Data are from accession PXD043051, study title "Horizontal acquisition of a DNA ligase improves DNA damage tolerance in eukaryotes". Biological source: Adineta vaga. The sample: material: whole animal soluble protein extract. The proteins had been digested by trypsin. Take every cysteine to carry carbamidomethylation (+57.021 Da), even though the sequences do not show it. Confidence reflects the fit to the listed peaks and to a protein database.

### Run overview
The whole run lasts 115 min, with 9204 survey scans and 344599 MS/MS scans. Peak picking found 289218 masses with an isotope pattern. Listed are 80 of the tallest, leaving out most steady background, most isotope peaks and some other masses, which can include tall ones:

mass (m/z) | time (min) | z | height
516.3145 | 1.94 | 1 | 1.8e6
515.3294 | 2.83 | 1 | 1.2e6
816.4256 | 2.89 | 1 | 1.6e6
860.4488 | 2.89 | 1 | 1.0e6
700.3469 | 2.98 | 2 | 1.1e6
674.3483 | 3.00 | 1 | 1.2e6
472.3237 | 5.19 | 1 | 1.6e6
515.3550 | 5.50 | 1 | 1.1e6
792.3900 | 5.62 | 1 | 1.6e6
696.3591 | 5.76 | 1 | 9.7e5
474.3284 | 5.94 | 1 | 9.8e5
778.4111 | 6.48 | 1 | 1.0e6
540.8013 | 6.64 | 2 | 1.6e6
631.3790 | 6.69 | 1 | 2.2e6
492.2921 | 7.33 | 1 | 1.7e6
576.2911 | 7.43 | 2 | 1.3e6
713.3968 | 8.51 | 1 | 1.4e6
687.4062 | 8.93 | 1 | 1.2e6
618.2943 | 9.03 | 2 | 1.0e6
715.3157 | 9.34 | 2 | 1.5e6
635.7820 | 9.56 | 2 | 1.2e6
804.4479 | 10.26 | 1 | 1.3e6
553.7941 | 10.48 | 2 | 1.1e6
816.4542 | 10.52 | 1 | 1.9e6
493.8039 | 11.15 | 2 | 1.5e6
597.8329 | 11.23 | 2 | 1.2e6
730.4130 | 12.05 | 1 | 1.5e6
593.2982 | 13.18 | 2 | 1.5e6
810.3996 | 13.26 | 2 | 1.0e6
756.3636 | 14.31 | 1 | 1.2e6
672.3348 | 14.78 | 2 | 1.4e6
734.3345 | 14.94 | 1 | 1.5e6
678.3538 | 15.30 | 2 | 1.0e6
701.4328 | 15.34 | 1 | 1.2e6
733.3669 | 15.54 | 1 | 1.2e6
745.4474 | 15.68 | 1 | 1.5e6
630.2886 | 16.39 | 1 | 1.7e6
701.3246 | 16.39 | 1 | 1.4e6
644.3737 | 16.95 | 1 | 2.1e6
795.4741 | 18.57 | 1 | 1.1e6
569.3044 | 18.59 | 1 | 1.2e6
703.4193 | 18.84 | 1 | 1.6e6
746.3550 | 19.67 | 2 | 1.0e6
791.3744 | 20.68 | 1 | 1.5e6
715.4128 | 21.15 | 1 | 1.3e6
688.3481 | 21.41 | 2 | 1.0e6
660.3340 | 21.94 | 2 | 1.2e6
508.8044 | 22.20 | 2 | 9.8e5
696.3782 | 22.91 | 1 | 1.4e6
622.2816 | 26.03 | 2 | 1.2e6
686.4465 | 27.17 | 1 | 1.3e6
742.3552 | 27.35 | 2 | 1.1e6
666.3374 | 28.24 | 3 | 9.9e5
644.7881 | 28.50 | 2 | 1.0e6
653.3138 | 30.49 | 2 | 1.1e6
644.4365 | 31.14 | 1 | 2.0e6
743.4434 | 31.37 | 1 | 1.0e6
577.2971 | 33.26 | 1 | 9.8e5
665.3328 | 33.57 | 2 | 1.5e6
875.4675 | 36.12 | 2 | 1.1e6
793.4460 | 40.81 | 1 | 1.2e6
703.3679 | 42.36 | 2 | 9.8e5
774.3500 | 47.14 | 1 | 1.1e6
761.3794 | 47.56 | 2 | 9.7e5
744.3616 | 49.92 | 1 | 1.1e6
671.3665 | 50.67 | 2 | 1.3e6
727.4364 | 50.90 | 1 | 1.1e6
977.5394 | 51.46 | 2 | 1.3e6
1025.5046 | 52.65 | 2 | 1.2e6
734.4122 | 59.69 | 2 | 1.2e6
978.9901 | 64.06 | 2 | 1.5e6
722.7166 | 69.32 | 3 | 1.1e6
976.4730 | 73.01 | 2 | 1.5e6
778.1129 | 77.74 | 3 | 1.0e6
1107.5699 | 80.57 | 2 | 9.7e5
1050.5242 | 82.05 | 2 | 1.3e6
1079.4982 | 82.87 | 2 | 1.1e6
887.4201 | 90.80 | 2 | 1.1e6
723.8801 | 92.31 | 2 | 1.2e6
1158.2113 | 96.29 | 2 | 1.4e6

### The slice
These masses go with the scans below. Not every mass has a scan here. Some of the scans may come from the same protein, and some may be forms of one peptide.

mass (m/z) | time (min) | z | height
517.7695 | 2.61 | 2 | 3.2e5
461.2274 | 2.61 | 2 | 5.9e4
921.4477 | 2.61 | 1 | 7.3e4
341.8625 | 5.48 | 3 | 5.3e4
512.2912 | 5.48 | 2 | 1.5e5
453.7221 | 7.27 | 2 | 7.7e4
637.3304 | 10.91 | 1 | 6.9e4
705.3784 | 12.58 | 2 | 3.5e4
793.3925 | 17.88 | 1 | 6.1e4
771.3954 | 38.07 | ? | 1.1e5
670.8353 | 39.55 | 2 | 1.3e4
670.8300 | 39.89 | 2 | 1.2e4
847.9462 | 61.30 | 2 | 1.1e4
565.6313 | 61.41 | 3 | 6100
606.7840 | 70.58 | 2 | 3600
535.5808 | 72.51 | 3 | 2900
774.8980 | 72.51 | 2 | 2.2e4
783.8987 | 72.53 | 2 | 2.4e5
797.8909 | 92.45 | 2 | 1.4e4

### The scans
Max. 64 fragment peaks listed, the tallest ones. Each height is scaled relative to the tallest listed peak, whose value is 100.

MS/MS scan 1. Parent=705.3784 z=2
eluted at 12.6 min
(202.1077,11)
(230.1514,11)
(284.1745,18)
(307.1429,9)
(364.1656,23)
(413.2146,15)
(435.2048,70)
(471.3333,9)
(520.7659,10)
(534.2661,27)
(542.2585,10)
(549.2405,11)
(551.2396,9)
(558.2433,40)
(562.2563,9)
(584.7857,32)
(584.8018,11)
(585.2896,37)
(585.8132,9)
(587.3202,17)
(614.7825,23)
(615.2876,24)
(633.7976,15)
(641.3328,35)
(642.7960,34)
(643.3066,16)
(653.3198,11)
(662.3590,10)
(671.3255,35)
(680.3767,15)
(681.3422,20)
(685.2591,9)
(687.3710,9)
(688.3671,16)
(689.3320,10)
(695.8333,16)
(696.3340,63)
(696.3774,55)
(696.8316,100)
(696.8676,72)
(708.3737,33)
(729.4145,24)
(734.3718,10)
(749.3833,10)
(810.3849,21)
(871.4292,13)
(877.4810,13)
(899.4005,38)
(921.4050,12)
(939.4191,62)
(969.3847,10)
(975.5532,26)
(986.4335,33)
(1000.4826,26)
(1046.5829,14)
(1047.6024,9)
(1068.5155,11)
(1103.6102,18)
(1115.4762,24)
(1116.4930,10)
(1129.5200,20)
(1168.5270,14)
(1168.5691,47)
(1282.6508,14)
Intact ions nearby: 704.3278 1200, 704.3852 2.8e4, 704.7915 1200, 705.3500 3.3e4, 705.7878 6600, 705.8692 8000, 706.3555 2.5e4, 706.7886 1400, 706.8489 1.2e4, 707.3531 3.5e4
Fragment assignments: 307.1429 (y(2) +CK), 364.1656 (y(3) +G), 435.2048 (y(4) +A), 534.2661 (y(5) +V), 681.3422 (y(6) +F), 810.3849 (y(7) +E), 939.4191 (y(8) +E), 1168.5691 (y(10) +TK), 584.7857 (y(10)^2), 641.3328 (y(11)^2 +L), 471.3333 (b(4)), 729.4145 (b(6) +EE), 975.5532 (b(8) +FV), 1046.5829 (b(9) +A), 1103.6102 (b(10) +G), 921.4050 (y(8)-H2O), 696.3774 (parent-H2O^2), 696.8676 (parent-NH3^2), 585.2896 (y(10)^2 13C)
Possible sequences: {"KLTKEEFVAGCK": "99%"}

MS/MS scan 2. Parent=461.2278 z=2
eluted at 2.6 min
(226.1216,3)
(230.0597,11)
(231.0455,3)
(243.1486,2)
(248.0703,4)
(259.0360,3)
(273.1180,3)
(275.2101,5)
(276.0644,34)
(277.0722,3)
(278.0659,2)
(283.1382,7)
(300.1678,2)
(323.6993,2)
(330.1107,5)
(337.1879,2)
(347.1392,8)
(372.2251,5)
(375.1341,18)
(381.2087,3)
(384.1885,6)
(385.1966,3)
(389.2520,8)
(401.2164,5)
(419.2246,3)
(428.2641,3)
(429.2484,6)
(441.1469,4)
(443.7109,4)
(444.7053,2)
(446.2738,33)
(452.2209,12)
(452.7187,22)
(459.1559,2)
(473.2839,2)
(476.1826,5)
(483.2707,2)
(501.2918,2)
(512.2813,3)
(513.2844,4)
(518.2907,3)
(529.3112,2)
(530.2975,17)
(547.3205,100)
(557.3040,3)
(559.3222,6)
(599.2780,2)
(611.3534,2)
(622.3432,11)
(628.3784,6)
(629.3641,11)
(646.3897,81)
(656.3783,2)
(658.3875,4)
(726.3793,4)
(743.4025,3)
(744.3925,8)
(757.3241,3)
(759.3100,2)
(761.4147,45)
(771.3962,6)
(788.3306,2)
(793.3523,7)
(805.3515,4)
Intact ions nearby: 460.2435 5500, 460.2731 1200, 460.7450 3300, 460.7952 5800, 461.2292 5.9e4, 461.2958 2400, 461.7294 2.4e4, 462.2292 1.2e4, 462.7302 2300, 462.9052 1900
Fragment assignments: 275.2101 (y(2) +KK), 389.2520 (y(3) +N), 446.2738 (y(4) +G), 547.3205 (y(5) +T), 646.3897 (y(6) +V), 323.6993 (y(6)^2), 761.4147 (y(7) +D), 381.2087 (y(7)^2), 276.0644 (b(2) +CD), 375.1341 (b(3) +V), 476.1826 (b(4) +T), 372.2251 (y(3)-NH3), 428.2641 (y(4)-H2O), 429.2484 (y(4)-NH3), 529.3112 (y(5)-H2O), 530.2975 (y(5)-NH3), 628.3784 (y(6)-H2O), 629.3641 (y(6)-NH3), 743.4025 (y(7)-H2O), 744.3925 (y(7)-NH3), 757.3241 (b(7)-H2O), 248.0703 (a(2)), 347.1392 (a(3)), 452.2209 (parent-H2O^2), 452.7187 (parent-NH3^2), 273.1180 (int. TGN), 300.1678 (int. GNK), 401.2164 (int. TGNK)
Possible sequences: {"CDVTGNKK": "99%"}

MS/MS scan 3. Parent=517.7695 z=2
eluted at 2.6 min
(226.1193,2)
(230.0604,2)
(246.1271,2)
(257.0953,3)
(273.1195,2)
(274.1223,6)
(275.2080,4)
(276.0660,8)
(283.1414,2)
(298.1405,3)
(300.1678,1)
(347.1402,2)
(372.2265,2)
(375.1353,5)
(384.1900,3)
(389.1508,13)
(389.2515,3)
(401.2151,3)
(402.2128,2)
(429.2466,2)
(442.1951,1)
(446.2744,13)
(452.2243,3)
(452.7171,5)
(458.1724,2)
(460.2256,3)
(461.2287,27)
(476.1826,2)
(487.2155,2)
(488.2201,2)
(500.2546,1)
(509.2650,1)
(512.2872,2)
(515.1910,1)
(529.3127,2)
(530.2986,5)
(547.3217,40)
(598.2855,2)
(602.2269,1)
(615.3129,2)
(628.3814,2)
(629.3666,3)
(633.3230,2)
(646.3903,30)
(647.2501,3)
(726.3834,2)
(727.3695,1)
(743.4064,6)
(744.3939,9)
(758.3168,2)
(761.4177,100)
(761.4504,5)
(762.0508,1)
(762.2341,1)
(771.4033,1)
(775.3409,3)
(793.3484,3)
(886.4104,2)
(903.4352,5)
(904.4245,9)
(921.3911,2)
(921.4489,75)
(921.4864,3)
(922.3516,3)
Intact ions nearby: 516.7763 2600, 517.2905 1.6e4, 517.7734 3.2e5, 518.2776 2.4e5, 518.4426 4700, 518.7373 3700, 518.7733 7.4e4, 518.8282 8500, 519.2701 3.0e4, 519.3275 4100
Compared with scan 2, the neutral mass is about 113.08 Da heavier. Recurring here: scan 2's y(2), y(3), y(4), y(5), y(6) and y(7). Shifted by that mass: that scan's b(2) to 389.1508 (b(3) here), b(3) to 488.2201 (b(4) here).
Fragment assignments: 275.2080 (y(2) +KK), 389.2515 (y(3) +N), 446.2744 (y(4) +G), 547.3217 (y(5) +T), 646.3903 (y(6) +V), 761.4177 (y(7) +D), 921.4489 (y(8) +C), 461.2287 (y(8)^2), 274.1223 (b(2) +IC), 389.1508 (b(3) +D), 488.2201 (b(4) +V), 372.2265 (y(3)-NH3), 429.2466 (y(4)-NH3), 529.3127 (y(5)-H2O), 530.2986 (y(5)-NH3), 628.3814 (y(6)-H2O), 629.3666 (y(6)-NH3), 743.4064 (y(7)-H2O), 744.3939 (y(7)-NH3), 903.4352 (y(8)-H2O), 904.4245 (y(8)-NH3), 452.2243 (y(8)-H2O^2), 452.7171 (y(8)-NH3^2), 246.1271 (a(2)), 460.2256 (a(4)), 273.1195 (int. TGN), 276.0660 (int. CD), 300.1678 (int. GNK), 375.1353 (int. CDV), 401.2151 (int. TGNK), 476.1826 (int. CDVT)
Possible sequences: {"ICDVTGNKK": "99%"}

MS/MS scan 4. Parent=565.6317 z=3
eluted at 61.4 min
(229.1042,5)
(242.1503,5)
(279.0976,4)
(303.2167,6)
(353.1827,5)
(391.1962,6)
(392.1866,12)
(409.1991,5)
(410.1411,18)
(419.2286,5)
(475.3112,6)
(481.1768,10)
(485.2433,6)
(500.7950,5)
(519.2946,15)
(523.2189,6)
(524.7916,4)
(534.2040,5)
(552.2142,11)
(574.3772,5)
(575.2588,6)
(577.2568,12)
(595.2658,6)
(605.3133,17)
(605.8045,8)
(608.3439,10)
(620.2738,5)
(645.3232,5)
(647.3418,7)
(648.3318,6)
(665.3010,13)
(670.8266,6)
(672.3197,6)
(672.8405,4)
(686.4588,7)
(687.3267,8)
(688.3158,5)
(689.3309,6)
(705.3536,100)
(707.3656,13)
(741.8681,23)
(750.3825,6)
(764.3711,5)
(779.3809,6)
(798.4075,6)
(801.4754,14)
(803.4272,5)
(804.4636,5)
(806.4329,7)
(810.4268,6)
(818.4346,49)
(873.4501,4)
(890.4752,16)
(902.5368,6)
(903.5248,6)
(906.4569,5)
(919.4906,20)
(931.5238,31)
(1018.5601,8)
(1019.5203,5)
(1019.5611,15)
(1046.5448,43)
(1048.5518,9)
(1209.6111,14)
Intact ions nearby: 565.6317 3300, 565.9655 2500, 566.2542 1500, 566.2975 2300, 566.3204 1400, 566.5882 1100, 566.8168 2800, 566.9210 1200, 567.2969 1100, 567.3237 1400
Fragment assignments: 303.2167 (y(2) +RK), 519.2946 (y(4) +TD), 648.3318 (y(5) +E), 705.3536 (y(6) +G), 353.1827 (y(6)^2), 818.4346 (y(7) +I), 931.5238 (y(8) +L), 1046.5448 (y(9) +D), 1209.6111 (y(10) +Y), 605.3133 (y(10)^2), 670.8266 (y(11)^2 +M), 741.8681 (y(13)^2 +AA), 798.4075 (y(14)^2 +I), 764.3711 (b(7)), 688.3158 (y(6)-NH3), 279.0976 (int. YD), 410.1411 (int. MYD), 481.1768 (int. AMYD), 523.2189 (int. MYDL)
Possible sequences: {"VIAAMYDLIGETDRK": "99%"}

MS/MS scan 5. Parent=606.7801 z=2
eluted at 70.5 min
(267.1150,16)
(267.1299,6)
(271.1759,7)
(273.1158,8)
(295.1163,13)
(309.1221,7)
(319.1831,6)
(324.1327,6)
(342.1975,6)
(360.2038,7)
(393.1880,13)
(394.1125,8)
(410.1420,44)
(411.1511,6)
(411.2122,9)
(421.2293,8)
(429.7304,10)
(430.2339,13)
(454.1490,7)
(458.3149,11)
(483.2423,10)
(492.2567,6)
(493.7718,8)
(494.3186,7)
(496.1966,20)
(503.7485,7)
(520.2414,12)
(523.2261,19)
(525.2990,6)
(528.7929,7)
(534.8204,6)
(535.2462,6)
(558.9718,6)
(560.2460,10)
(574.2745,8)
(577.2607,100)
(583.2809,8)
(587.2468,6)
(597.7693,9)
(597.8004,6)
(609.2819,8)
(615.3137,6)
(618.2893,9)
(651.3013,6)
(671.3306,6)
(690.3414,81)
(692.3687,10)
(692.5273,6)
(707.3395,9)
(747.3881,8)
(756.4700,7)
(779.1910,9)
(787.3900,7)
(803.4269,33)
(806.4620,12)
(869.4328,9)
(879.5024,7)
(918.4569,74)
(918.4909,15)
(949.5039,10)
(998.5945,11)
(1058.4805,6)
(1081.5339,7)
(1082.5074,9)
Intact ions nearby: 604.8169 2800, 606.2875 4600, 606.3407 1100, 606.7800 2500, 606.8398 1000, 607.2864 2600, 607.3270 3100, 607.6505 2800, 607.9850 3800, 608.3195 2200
Fragment assignments: 520.2414 (y(4)), 577.2607 (y(5) +G), 690.3414 (y(6) +I), 803.4269 (y(7) +L), 918.4569 (y(8) +D), 1081.5339 (y(9) +Y), 295.1163 (b(2) +MY), 410.1420 (b(3) +D), 523.2261 (b(4) +L), 273.1158 (y(2)-NH3), 560.2460 (y(5)-NH3), 618.2893 (b(5)-H2O), 267.1150 (a(2)), 597.7693 (parent-H2O^2)
Possible sequences: {"MYDLIGETDR": "70%", "MYDLLGETDR": "30%"}

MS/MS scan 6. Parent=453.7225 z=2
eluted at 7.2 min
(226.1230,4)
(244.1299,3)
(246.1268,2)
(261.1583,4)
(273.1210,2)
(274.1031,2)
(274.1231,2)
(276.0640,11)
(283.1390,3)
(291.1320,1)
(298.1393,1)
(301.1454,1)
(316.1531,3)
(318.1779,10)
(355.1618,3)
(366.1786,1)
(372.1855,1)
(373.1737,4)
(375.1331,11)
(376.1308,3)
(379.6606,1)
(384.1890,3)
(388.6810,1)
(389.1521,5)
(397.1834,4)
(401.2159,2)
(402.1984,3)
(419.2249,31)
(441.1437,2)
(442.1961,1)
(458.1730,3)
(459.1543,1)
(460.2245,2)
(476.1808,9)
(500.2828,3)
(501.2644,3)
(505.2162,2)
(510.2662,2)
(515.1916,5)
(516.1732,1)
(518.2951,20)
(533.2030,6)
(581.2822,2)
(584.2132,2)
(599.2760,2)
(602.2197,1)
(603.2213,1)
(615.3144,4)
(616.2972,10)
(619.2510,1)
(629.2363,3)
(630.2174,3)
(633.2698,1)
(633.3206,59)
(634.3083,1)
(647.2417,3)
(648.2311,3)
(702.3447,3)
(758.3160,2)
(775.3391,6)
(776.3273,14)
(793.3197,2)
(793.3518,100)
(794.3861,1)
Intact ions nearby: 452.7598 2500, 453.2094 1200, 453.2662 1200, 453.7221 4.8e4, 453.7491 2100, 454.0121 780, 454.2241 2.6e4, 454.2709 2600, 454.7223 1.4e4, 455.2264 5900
Against scan 3, this peptide measures about 128.09 Da lighter. Shared peaks include scan 3's b(2) and b(3). Shifted by that mass: that scan's y(3) to 261.1583 (y(2) here), y(4) to 318.1779 (y(3) here), y(5) to 419.2249 (y(4) here), y(6) to 518.2951 (y(5) here), y(7) to 633.3206 (y(6) here).
Fragment assignments: 261.1583 (y(2) +NK), 318.1779 (y(3) +G), 419.2249 (y(4) +T), 518.2951 (y(5) +V), 633.3206 (y(6) +D), 793.3518 (y(7) +C), 397.1834 (y(7)^2), 274.1231 (b(2) +IC), 389.1521 (b(3) +D), 244.1299 (y(2)-NH3), 301.1454 (y(3)-NH3), 401.2159 (y(4)-H2O), 402.1984 (y(4)-NH3), 500.2828 (y(5)-H2O), 501.2644 (y(5)-NH3), 615.3144 (y(6)-H2O), 616.2972 (y(6)-NH3), 775.3391 (y(7)-H2O), 776.3273 (y(7)-NH3), 246.1268 (a(2)), 273.1210 (int. TGN), 276.0640 (int. CD), 298.1393 (int. DVT-H2O), 316.1531 (int. DVT), 373.1737 (int. DVTG), 375.1331 (int. CDV), 476.1808 (int. CDVT)
Possible sequences: {"ICDVTGNK": "95%"}

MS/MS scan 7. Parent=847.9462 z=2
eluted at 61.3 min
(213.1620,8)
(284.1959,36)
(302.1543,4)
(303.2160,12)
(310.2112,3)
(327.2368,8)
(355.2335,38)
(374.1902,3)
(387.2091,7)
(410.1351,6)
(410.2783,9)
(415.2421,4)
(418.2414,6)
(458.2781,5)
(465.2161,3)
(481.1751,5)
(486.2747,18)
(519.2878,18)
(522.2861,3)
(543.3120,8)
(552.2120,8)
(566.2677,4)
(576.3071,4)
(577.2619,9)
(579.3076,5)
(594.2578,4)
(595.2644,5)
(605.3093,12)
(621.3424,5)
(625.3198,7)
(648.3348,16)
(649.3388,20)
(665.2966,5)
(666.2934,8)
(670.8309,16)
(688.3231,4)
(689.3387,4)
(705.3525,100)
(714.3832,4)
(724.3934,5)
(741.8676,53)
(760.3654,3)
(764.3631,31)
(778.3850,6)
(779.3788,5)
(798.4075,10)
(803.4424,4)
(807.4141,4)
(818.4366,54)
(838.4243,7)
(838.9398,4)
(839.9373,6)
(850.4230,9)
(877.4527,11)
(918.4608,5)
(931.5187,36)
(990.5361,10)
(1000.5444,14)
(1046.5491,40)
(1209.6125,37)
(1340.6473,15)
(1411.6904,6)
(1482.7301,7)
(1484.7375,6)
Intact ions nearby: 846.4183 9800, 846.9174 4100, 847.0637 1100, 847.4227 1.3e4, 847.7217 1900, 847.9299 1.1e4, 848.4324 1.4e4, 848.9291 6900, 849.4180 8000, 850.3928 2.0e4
Same neutral mass as scan 4, in a different charge state and at about the same time. The peaks in common include that scan's y(7), y(8), y(9), y(10), y(10)^2, y(11)^2, y(13)^2 and y(14)^2.
Fragment assignments: 303.2160 (y(2) +RK), 418.2414 (y(3) +D), 519.2878 (y(4) +T), 648.3348 (y(5) +E), 705.3525 (y(6) +G), 818.4366 (y(7) +I), 931.5187 (y(8) +L), 1046.5491 (y(9) +D), 1209.6125 (y(10) +Y), 605.3093 (y(10)^2), 1340.6473 (y(11) +M), 670.8309 (y(11)^2), 1411.6904 (y(12) +A), 1482.7301 (y(13) +A), 741.8676 (y(13)^2), 798.4075 (y(14)^2 +I), 213.1620 (b(2) +VI), 284.1959 (b(3) +A), 355.2335 (b(4) +A), 486.2747 (b(5) +M), 649.3388 (b(6) +Y), 764.3631 (b(7) +D), 877.4527 (b(8) +L), 990.5361 (b(9) +I), 688.3231 (y(6)-NH3), 327.2368 (a(4)), 458.2781 (a(5)), 621.3424 (a(6)), 838.9398 (parent-H2O^2), 387.2091 (int. IAAM), 410.1351 (int. MYD), 481.1751 (int. AMYD)
Possible sequences: {"VIAAMYDLIGETDRK": "99%"}

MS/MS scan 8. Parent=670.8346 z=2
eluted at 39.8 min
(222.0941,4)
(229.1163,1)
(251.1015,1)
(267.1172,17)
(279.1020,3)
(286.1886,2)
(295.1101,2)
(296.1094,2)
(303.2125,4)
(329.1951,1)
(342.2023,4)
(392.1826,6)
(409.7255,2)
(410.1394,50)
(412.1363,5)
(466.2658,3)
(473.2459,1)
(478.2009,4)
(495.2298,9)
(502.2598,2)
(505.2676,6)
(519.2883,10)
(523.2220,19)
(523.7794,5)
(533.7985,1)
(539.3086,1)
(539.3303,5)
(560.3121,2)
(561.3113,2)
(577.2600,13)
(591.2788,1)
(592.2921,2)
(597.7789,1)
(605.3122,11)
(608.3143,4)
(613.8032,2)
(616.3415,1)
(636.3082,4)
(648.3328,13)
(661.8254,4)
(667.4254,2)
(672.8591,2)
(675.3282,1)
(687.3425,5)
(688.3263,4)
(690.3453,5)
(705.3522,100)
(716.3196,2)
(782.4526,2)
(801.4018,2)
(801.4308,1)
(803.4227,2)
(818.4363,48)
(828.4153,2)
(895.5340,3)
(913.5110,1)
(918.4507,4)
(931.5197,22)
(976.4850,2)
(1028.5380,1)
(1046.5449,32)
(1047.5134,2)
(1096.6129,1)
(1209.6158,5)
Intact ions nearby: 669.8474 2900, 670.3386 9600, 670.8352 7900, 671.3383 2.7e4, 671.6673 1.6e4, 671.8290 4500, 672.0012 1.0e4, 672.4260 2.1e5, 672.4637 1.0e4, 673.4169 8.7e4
Compared with scan 4, this peptide measures about 354.22 Da lighter. Shared peaks include scan 4's y(4), y(5), y(6), y(7), y(8), y(9), y(10) and y(10)^2.
Fragment assignments: 303.2125 (y(2) +RK), 519.2883 (y(4) +TD), 648.3328 (y(5) +E), 705.3522 (y(6) +G), 818.4363 (y(7) +I), 409.7255 (y(7)^2), 931.5197 (y(8) +L), 466.2658 (y(8)^2), 1046.5449 (y(9) +D), 523.7794 (y(9)^2), 1209.6158 (y(10) +Y), 605.3122 (y(10)^2), 295.1101 (b(2) +MY), 410.1394 (b(3) +D), 523.2220 (b(4) +L), 636.3082 (b(5) +I), 597.7789 (b(10)^2), 286.1886 (y(2)-NH3), 502.2598 (y(4)-NH3), 687.3425 (y(6)-H2O), 688.3263 (y(6)-NH3), 801.4018 (y(7)-NH3), 913.5110 (y(8)-H2O), 1028.5380 (y(9)-H2O), 675.3282 (b(6)-H2O), 267.1172 (a(2)), 495.2298 (a(4)), 608.3143 (a(5)), 661.8254 (parent-H2O^2), 342.2023 (int. DLI), 392.1826 (int. YDL), 505.2676 (int. YDLI)
Possible sequences: {"MYDLIGETDRK": "70%", "MYDLLGETDRK": "30%"}

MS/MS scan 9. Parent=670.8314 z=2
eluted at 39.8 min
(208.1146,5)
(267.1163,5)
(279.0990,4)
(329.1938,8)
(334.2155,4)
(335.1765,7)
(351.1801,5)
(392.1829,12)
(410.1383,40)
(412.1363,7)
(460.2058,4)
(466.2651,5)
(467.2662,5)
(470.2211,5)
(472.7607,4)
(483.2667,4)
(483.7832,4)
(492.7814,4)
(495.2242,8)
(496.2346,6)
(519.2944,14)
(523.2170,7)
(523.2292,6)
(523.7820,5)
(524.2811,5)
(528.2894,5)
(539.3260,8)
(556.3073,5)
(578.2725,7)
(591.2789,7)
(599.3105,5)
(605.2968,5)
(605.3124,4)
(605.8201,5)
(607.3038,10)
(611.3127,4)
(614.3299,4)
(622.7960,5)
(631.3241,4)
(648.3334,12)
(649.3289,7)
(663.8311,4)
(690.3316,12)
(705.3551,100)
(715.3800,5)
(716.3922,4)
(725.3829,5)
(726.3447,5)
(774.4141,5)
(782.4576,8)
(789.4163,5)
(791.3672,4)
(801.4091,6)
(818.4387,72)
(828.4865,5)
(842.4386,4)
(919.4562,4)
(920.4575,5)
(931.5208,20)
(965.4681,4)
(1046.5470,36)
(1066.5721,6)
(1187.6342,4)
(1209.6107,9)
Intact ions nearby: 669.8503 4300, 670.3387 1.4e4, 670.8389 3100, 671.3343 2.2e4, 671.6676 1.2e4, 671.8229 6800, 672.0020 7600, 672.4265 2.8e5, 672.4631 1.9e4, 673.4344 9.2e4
Against scan 4, the neutral mass is about 354.23 Da lighter. The peaks in common include scan 4's y(4), y(5), y(6), y(7), y(8), y(9), y(10) and y(10)^2. Moved by the same mass: that scan's b(7) to 410.1383 (b(3) here).
Fragment assignments: 519.2944 (y(4)), 648.3334 (y(5) +E), 705.3551 (y(6) +G), 818.4387 (y(7) +I), 931.5208 (y(8) +L), 466.2651 (y(8)^2), 1046.5470 (y(9) +D), 523.7820 (y(9)^2), 1209.6107 (y(10) +Y), 605.3124 (y(10)^2), 410.1383 (b(3) +MYD), 523.2170 (b(4) +L), 801.4091 (y(7)-NH3), 267.1163 (a(2)), 279.0990 (int. YD), 392.1829 (int. YDL), 524.2811 (y(9)^2 13C)
Possible sequences: {"MYDLIGETDRK": "70%", "MYDLLGETDRK": "30%"}

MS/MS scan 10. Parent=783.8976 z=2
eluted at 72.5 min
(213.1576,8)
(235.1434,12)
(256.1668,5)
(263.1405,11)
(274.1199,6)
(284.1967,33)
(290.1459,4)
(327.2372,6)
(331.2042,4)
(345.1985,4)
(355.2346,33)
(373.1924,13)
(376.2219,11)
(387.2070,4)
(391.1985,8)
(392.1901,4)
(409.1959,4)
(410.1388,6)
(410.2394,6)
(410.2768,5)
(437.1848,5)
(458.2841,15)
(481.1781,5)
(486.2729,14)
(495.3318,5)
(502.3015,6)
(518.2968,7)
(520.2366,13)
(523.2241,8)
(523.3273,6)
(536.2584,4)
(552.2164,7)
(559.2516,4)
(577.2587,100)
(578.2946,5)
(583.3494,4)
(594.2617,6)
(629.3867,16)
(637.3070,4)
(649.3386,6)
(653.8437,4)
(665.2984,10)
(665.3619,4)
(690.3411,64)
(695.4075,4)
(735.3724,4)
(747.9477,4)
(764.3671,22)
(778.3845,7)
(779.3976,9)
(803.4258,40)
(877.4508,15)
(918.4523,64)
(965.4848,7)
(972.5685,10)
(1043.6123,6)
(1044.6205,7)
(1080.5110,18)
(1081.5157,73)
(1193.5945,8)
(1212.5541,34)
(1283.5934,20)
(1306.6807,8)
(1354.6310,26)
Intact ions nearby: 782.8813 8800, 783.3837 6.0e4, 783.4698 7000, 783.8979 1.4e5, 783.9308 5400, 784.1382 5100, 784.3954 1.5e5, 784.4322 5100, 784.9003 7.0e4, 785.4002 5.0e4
Relative to scan 4, this peptide measures about 128.09 Da lighter. Recurring here: scan 4's b(7). Shifted by that mass: scan 4's y(5) to 520.2366 (y(4) here), y(6) to 577.2587 (y(5) here), y(7) to 690.3411 (y(6) here), y(8) to 803.4258 (y(7) here), y(9) to 918.4523 (y(8) here).
Fragment assignments: 290.1459 (y(2) +DR), 520.2366 (y(4) +ET), 577.2587 (y(5) +G), 690.3411 (y(6) +I), 803.4258 (y(7) +L), 918.4523 (y(8) +D), 1081.5157 (y(9) +Y), 1212.5541 (y(10) +M), 1283.5934 (y(11) +A), 1354.6310 (y(12) +A), 213.1576 (b(2) +VI), 284.1967 (b(3) +A), 355.2346 (b(4) +A), 486.2729 (b(5) +M), 649.3386 (b(6) +Y), 764.3671 (b(7) +D), 877.4508 (b(8) +L), 559.2516 (y(5)-H2O), 327.2372 (a(4)), 256.1668 (int. IAA), 274.1199 (int. AAM), 387.2070 (int. IAAM), 410.1388 (int. MYD), 437.1848 (int. AAMY), 481.1781 (int. AMYD), 523.2241 (int. MYDL)
Possible sequences: {"VIAAMYDLIGETDR": "99%"}

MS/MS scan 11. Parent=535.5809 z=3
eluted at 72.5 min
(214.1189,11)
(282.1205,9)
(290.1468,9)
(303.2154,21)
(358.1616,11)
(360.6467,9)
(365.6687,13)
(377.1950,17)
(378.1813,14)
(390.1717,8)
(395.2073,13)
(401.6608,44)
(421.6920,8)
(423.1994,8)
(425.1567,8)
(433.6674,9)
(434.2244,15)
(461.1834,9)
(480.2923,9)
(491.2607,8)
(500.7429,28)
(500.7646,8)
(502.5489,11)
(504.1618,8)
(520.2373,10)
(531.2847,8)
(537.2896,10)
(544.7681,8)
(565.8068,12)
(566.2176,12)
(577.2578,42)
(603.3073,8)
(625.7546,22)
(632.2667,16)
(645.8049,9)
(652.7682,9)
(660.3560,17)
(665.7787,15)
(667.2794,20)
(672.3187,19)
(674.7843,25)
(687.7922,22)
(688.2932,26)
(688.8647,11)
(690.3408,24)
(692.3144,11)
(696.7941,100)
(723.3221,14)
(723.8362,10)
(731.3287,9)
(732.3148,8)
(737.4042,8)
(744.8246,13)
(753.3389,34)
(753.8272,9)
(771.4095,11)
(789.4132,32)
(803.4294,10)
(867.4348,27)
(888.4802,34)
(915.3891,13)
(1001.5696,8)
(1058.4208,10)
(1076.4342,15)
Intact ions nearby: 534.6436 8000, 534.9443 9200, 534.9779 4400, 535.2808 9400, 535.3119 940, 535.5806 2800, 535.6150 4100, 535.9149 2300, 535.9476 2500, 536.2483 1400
Compared with scan 10, the neutral mass is about 37.94 Da heavier. The peaks in common include scan 10's y(2), y(4), y(5), y(6) and y(7). Moved by the same mass: scan 10's b(8) to 915.3891.
Fragment assignments: 290.1468 (y(2) +DR), 520.2373 (y(4) +ET), 577.2578 (y(5) +G), 690.3408 (y(6) +I), 803.4294 (y(7) +L), 625.7546 (y(10)^2 +MYD[+37.9469]), 696.7941 (y(12)^2 +AA), 753.3389 (y(13)^2 +I), 915.3891 (b(8)), 652.7682 (y(11)-NH3^2), 687.7922 (y(12)-H2O^2), 744.8246 (y(13)-NH3^2), 688.2932 (y(12)-H2O^2 13C)
Possible sequences: {"VIAAMYDLIGETDR + a calcium ion in place of two protons (+37.947 Da) (site open)": "90%"}

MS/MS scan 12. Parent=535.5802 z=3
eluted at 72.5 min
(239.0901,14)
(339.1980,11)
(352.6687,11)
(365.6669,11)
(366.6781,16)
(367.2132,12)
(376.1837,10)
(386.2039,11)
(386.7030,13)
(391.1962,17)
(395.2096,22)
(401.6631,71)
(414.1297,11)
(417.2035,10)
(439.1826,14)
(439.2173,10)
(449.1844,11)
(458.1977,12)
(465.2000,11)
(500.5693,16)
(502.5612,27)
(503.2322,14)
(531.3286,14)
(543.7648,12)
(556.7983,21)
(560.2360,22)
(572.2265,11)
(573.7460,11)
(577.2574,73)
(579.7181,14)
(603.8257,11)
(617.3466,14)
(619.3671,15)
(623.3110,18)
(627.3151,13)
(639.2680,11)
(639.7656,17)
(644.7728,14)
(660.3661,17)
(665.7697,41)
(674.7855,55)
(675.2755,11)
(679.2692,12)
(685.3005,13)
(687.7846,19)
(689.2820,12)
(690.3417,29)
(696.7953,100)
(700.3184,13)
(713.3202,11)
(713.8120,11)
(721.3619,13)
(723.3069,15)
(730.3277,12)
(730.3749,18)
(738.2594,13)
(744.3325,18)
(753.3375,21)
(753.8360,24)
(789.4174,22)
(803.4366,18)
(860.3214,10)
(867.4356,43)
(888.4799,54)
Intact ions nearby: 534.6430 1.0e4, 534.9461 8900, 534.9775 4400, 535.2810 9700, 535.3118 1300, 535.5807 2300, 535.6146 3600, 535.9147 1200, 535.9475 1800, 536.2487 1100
Same precursor as scan 11 and at about the same time. Shared peaks include that scan's y(5), y(6), y(7), y(12)^2 and y(13)^2.
Fragment assignments: 391.1962 (y(3) +TDR), 577.2574 (y(5) +GE), 690.3417 (y(6) +I), 803.4366 (y(7) +L), 560.2360 (y(9)^2 +YD[+37.9469]), 696.7953 (y(12)^2 +AAM), 753.3375 (y(13)^2 +I), 502.5612 (y(13)^3), 687.7846 (y(12)-H2O^2), 744.3325 (y(13)-H2O^2), 753.8360 (y(13)^2 13C)
Possible sequences: {"VIAAMYDLIGETDR and a calcium ion in place of two protons (+37.947 Da), position not fixed by the fragments": "90%"}

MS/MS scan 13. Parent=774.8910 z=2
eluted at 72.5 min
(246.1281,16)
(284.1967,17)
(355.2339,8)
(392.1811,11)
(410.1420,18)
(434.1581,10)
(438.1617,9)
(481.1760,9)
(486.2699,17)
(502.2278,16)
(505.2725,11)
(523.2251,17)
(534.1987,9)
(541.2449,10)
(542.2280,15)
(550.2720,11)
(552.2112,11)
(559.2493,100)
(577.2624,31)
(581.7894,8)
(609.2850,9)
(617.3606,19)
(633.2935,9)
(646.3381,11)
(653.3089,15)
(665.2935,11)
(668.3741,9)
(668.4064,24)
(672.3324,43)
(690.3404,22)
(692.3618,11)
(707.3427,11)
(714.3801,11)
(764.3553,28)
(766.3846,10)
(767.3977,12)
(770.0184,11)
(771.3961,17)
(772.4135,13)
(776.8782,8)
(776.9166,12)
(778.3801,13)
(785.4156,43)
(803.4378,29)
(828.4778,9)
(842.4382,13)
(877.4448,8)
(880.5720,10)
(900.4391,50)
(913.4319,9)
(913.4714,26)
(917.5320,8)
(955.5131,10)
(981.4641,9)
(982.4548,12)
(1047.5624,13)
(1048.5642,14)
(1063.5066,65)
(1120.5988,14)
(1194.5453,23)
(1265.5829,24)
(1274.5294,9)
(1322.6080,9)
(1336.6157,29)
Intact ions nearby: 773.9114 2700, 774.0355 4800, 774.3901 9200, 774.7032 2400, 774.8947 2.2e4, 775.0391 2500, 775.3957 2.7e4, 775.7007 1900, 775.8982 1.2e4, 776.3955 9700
Fragment assignments: 502.2278 (y(4)), 559.2493 (y(5) +G), 672.3324 (y(6) +I), 785.4156 (y(7) +L), 900.4391 (y(8) +D), 1063.5066 (y(9) +Y), 1194.5453 (y(10) +M), 1265.5829 (y(11) +A), 633.2935 (y(11)^2), 1336.6157 (y(12) +A), 284.1967 (b(3) +VIA), 355.2339 (b(4) +A), 486.2699 (b(5) +M), 764.3553 (b(7) +YD), 877.4448 (b(8) +L), 1047.5624 (b(10) +IG), 541.2449 (y(5)-H2O), 542.2280 (y(5)-NH3), 767.3977 (y(7)-H2O), 766.3846 (parent-NH3^2), 392.1811 (int. YDL), 481.1760 (int. AMYD), 523.2251 (int. MYDL), 1048.5642 (b(10) 13C)
Possible sequences: {"VIAAMYDLIGET[-18.0106]DR": "45%", "VIAAMYDLIGETD[-18.0106]R": "25%", "VIAAMYDLIGE[-18.0106]TDR": "20%"}

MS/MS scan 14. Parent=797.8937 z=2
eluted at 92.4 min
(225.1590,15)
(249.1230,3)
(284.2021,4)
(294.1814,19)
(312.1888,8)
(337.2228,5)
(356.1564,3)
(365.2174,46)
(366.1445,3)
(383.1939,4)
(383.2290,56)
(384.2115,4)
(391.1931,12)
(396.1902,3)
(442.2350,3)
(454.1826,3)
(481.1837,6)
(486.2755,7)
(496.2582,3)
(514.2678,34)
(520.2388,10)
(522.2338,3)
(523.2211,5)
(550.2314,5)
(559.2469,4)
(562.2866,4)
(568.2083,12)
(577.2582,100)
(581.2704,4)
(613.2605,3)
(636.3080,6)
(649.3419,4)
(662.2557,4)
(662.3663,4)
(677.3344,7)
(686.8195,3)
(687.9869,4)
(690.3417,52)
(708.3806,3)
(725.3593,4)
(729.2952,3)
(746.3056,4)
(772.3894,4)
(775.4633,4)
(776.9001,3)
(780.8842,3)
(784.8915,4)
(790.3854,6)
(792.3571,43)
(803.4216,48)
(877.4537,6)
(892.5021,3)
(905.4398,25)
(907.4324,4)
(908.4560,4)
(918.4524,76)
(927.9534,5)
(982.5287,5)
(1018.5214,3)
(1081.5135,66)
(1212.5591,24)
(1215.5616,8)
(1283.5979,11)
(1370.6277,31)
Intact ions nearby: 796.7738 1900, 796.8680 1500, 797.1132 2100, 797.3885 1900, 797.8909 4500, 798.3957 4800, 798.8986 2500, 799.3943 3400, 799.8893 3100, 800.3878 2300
Against scan 10, this peptide measures about 27.99 Da heavier. The peaks in common include that scan's y(4), y(5), y(6), y(7), y(8), y(9), y(10) and y(11). Shifted by that mass: scan 10's b(3) to 312.1888, b(4) to 383.2290, b(5) to 514.2678, b(6) to 677.3344, b(7) to 792.3571.
Fragment assignments: 391.1931 (y(3) +TDR), 520.2388 (y(4) +E), 577.2582 (y(5) +G), 690.3417 (y(6) +I), 803.4216 (y(7) +L), 918.4524 (y(8) +D), 1081.5135 (y(9) +Y), 1212.5591 (y(10) +M), 1283.5979 (y(11) +A), 312.1888 (b(3) +[+27.9949]-VIA), 383.2290 (b(4) +A), 514.2678 (b(5) +M), 677.3344 (b(6) +Y), 792.3571 (b(7) +D), 905.4398 (b(8) +L), 1018.5214 (b(9) +I), 559.2469 (y(5)-H2O), 725.3593 (y(13)-H2O^2), 294.1814 (b(3)-H2O), 365.2174 (b(4)-H2O), 496.2582 (b(5)-H2O), 284.2021 (a(3)), 486.2755 (a(5)), 649.3419 (a(6)), 877.4537 (a(8)), 523.2211 (int. MYDL)
Possible sequences: {"[+27.9949]-VIAAMYDLIGETDR": "85%"}

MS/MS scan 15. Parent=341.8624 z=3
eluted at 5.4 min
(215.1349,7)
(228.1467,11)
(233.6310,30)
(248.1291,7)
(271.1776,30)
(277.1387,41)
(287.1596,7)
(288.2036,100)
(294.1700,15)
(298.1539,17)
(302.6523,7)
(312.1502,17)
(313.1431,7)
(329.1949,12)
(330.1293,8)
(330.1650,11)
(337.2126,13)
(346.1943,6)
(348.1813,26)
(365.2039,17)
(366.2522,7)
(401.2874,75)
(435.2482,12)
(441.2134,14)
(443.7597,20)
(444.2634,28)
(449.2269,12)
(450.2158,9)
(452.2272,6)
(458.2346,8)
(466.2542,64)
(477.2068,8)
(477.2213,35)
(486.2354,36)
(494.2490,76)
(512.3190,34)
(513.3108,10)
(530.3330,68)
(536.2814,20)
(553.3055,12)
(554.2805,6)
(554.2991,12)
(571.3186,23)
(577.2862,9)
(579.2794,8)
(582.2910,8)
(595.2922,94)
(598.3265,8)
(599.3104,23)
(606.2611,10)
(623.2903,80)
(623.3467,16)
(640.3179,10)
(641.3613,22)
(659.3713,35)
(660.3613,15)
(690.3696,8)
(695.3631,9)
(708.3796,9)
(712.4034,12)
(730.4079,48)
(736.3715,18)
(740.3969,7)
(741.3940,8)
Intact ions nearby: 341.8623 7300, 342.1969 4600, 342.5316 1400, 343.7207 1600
Fragment assignments: 288.2036 (y(2) +IR), 401.2874 (y(3) +I), 530.3330 (y(4) +E), 659.3713 (y(5) +E), 730.4079 (y(6) +A), 443.7597 (y(7)^2 +R), 294.1700 (b(2) +HR), 365.2039 (b(3) +A), 494.2490 (b(4) +E), 623.2903 (b(5) +E), 312.1502 (b(5)^2), 736.3715 (b(6) +I), 271.1776 (y(2)-NH3), 512.3190 (y(4)-H2O), 513.3108 (y(4)-NH3), 641.3613 (y(5)-H2O), 712.4034 (y(6)-H2O), 435.2482 (y(7)-NH3^2), 277.1387 (b(2)-NH3), 348.1813 (b(3)-NH3), 477.2213 (b(4)-NH3), 606.2611 (b(5)-NH3), 337.2126 (a(3)), 466.2542 (a(4)), 595.2922 (a(5)), 708.3796 (a(6)), 228.1467 (int. RA), 330.1293 (int. AEE)
Possible sequences: {"HRAEEIIR": "99%"}

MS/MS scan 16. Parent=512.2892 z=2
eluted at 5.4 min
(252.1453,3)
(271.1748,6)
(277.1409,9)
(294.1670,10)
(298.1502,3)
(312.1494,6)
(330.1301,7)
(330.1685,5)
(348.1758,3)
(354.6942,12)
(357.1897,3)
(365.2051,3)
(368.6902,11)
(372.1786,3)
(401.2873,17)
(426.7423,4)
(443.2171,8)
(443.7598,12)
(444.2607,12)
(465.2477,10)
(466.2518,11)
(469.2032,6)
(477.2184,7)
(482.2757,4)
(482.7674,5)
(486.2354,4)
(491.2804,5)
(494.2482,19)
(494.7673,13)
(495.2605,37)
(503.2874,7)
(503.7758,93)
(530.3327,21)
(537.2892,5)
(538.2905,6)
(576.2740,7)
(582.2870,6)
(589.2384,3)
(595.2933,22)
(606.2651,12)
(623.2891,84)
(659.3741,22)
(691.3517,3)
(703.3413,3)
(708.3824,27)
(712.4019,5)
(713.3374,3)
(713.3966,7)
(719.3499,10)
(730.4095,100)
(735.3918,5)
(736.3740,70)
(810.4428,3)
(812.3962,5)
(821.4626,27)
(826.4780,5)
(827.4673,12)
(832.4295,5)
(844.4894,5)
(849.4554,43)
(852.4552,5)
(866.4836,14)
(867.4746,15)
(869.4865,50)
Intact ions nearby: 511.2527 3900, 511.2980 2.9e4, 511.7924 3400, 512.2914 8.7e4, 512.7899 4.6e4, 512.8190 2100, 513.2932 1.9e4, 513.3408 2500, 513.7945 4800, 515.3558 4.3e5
Same neutral mass as scan 15, at another charge and at about the same time. Recurring here: that scan's b(5), b(5)^2, b(6), y(3), y(4), y(5), y(6) and y(7)^2.
Fragment assignments: 401.2873 (y(3) +IIR), 530.3327 (y(4) +E), 659.3741 (y(5) +E), 730.4095 (y(6) +A), 443.7598 (y(7)^2 +R), 294.1670 (b(2) +HR), 365.2051 (b(3) +A), 494.2482 (b(4) +E), 623.2891 (b(5) +E), 312.1494 (b(5)^2), 736.3740 (b(6) +I), 368.6902 (b(6)^2), 849.4554 (b(7) +I), 271.1748 (y(2)-NH3), 712.4019 (y(6)-H2O), 869.4865 (y(7)-NH3), 277.1409 (b(2)-NH3), 348.1758 (b(3)-NH3), 477.2184 (b(4)-NH3), 606.2651 (b(5)-NH3), 719.3499 (b(6)-NH3), 832.4295 (b(7)-NH3), 466.2518 (a(4)), 595.2933 (a(5)), 708.3824 (a(6)), 821.4626 (a(7)), 503.2874 (parent-H2O^2), 503.7758 (parent-NH3^2), 330.1301 (int. AEE), 357.1897 (int. RAE), 372.1786 (int. EEI), 443.2171 (int. AEEI), 444.2607 (y(7)^2 13C)
Possible sequences: {"HRAEEIIR": "99%"}

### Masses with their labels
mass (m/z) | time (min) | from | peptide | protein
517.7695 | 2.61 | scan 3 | ICDVTGNKK | EF-hand domain-containing protein (A0A813V7W7)
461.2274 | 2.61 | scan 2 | CDVTGNKK | EF-hand domain-containing protein (A0A813V7W7)
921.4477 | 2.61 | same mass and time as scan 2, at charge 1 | CDVTGNKK | EF-hand domain-containing protein (A0A813V7W7)
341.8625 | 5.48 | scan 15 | HRAEEIIR | EF-hand domain-containing protein (A0A813V7W7)
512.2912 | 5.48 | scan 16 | HRAEEIIR | EF-hand domain-containing protein (A0A813V7W7)
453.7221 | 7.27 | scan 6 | ICDVTGNK | EF-hand domain-containing protein (A0A813V7W7)
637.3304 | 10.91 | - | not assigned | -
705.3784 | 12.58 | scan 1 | KLTKEEFVAGCK | EF-hand domain-containing protein (A0A813V7W7)
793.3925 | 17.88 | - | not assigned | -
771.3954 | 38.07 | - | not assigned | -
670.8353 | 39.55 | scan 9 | MYDLIGETDRK (I or L uncertain) | EF-hand domain-containing protein (A0A813V7W7)
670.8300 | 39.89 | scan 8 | MYDLIGETDRK (I or L uncertain) | EF-hand domain-containing protein (A0A813V7W7)
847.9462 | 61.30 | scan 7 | VIAAMYDLIGETDRK | EF-hand domain-containing protein (A0A813V7W7)
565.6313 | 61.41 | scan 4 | VIAAMYDLIGETDRK | EF-hand domain-containing protein (A0A813V7W7)
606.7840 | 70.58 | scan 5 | MYDLIGETDR (I or L uncertain) | EF-hand domain-containing protein (A0A813V7W7)
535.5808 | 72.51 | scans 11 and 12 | VIAAMYDLIGETDR and a calcium ion in place of two protons (+37.947 Da), position not fixed by the fragments | EF-hand domain-containing protein (A0A813V7W7)
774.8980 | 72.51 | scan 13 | VIAAMYDLIGET[-18.0106]DR (site uncertain) | EF-hand domain-containing protein (A0A813V7W7)
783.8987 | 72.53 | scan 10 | VIAAMYDLIGETDR | EF-hand domain-containing protein (A0A813V7W7)
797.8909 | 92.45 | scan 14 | [+27.9949]-VIAAMYDLIGETDR | EF-hand domain-containing protein (A0A813V7W7)

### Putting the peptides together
- Scans 1, 2, 3, 4, 5, 6, 7, 8, 9, 10, 11, 12, 13, 14, 15 and 16: 9 peptides of EF-hand domain-containing protein (EDS130_LOCUS6691, A0A813V7W7, Adineta ricciae). These scans cover residues 130-144 and 174-201 of its 214 residues.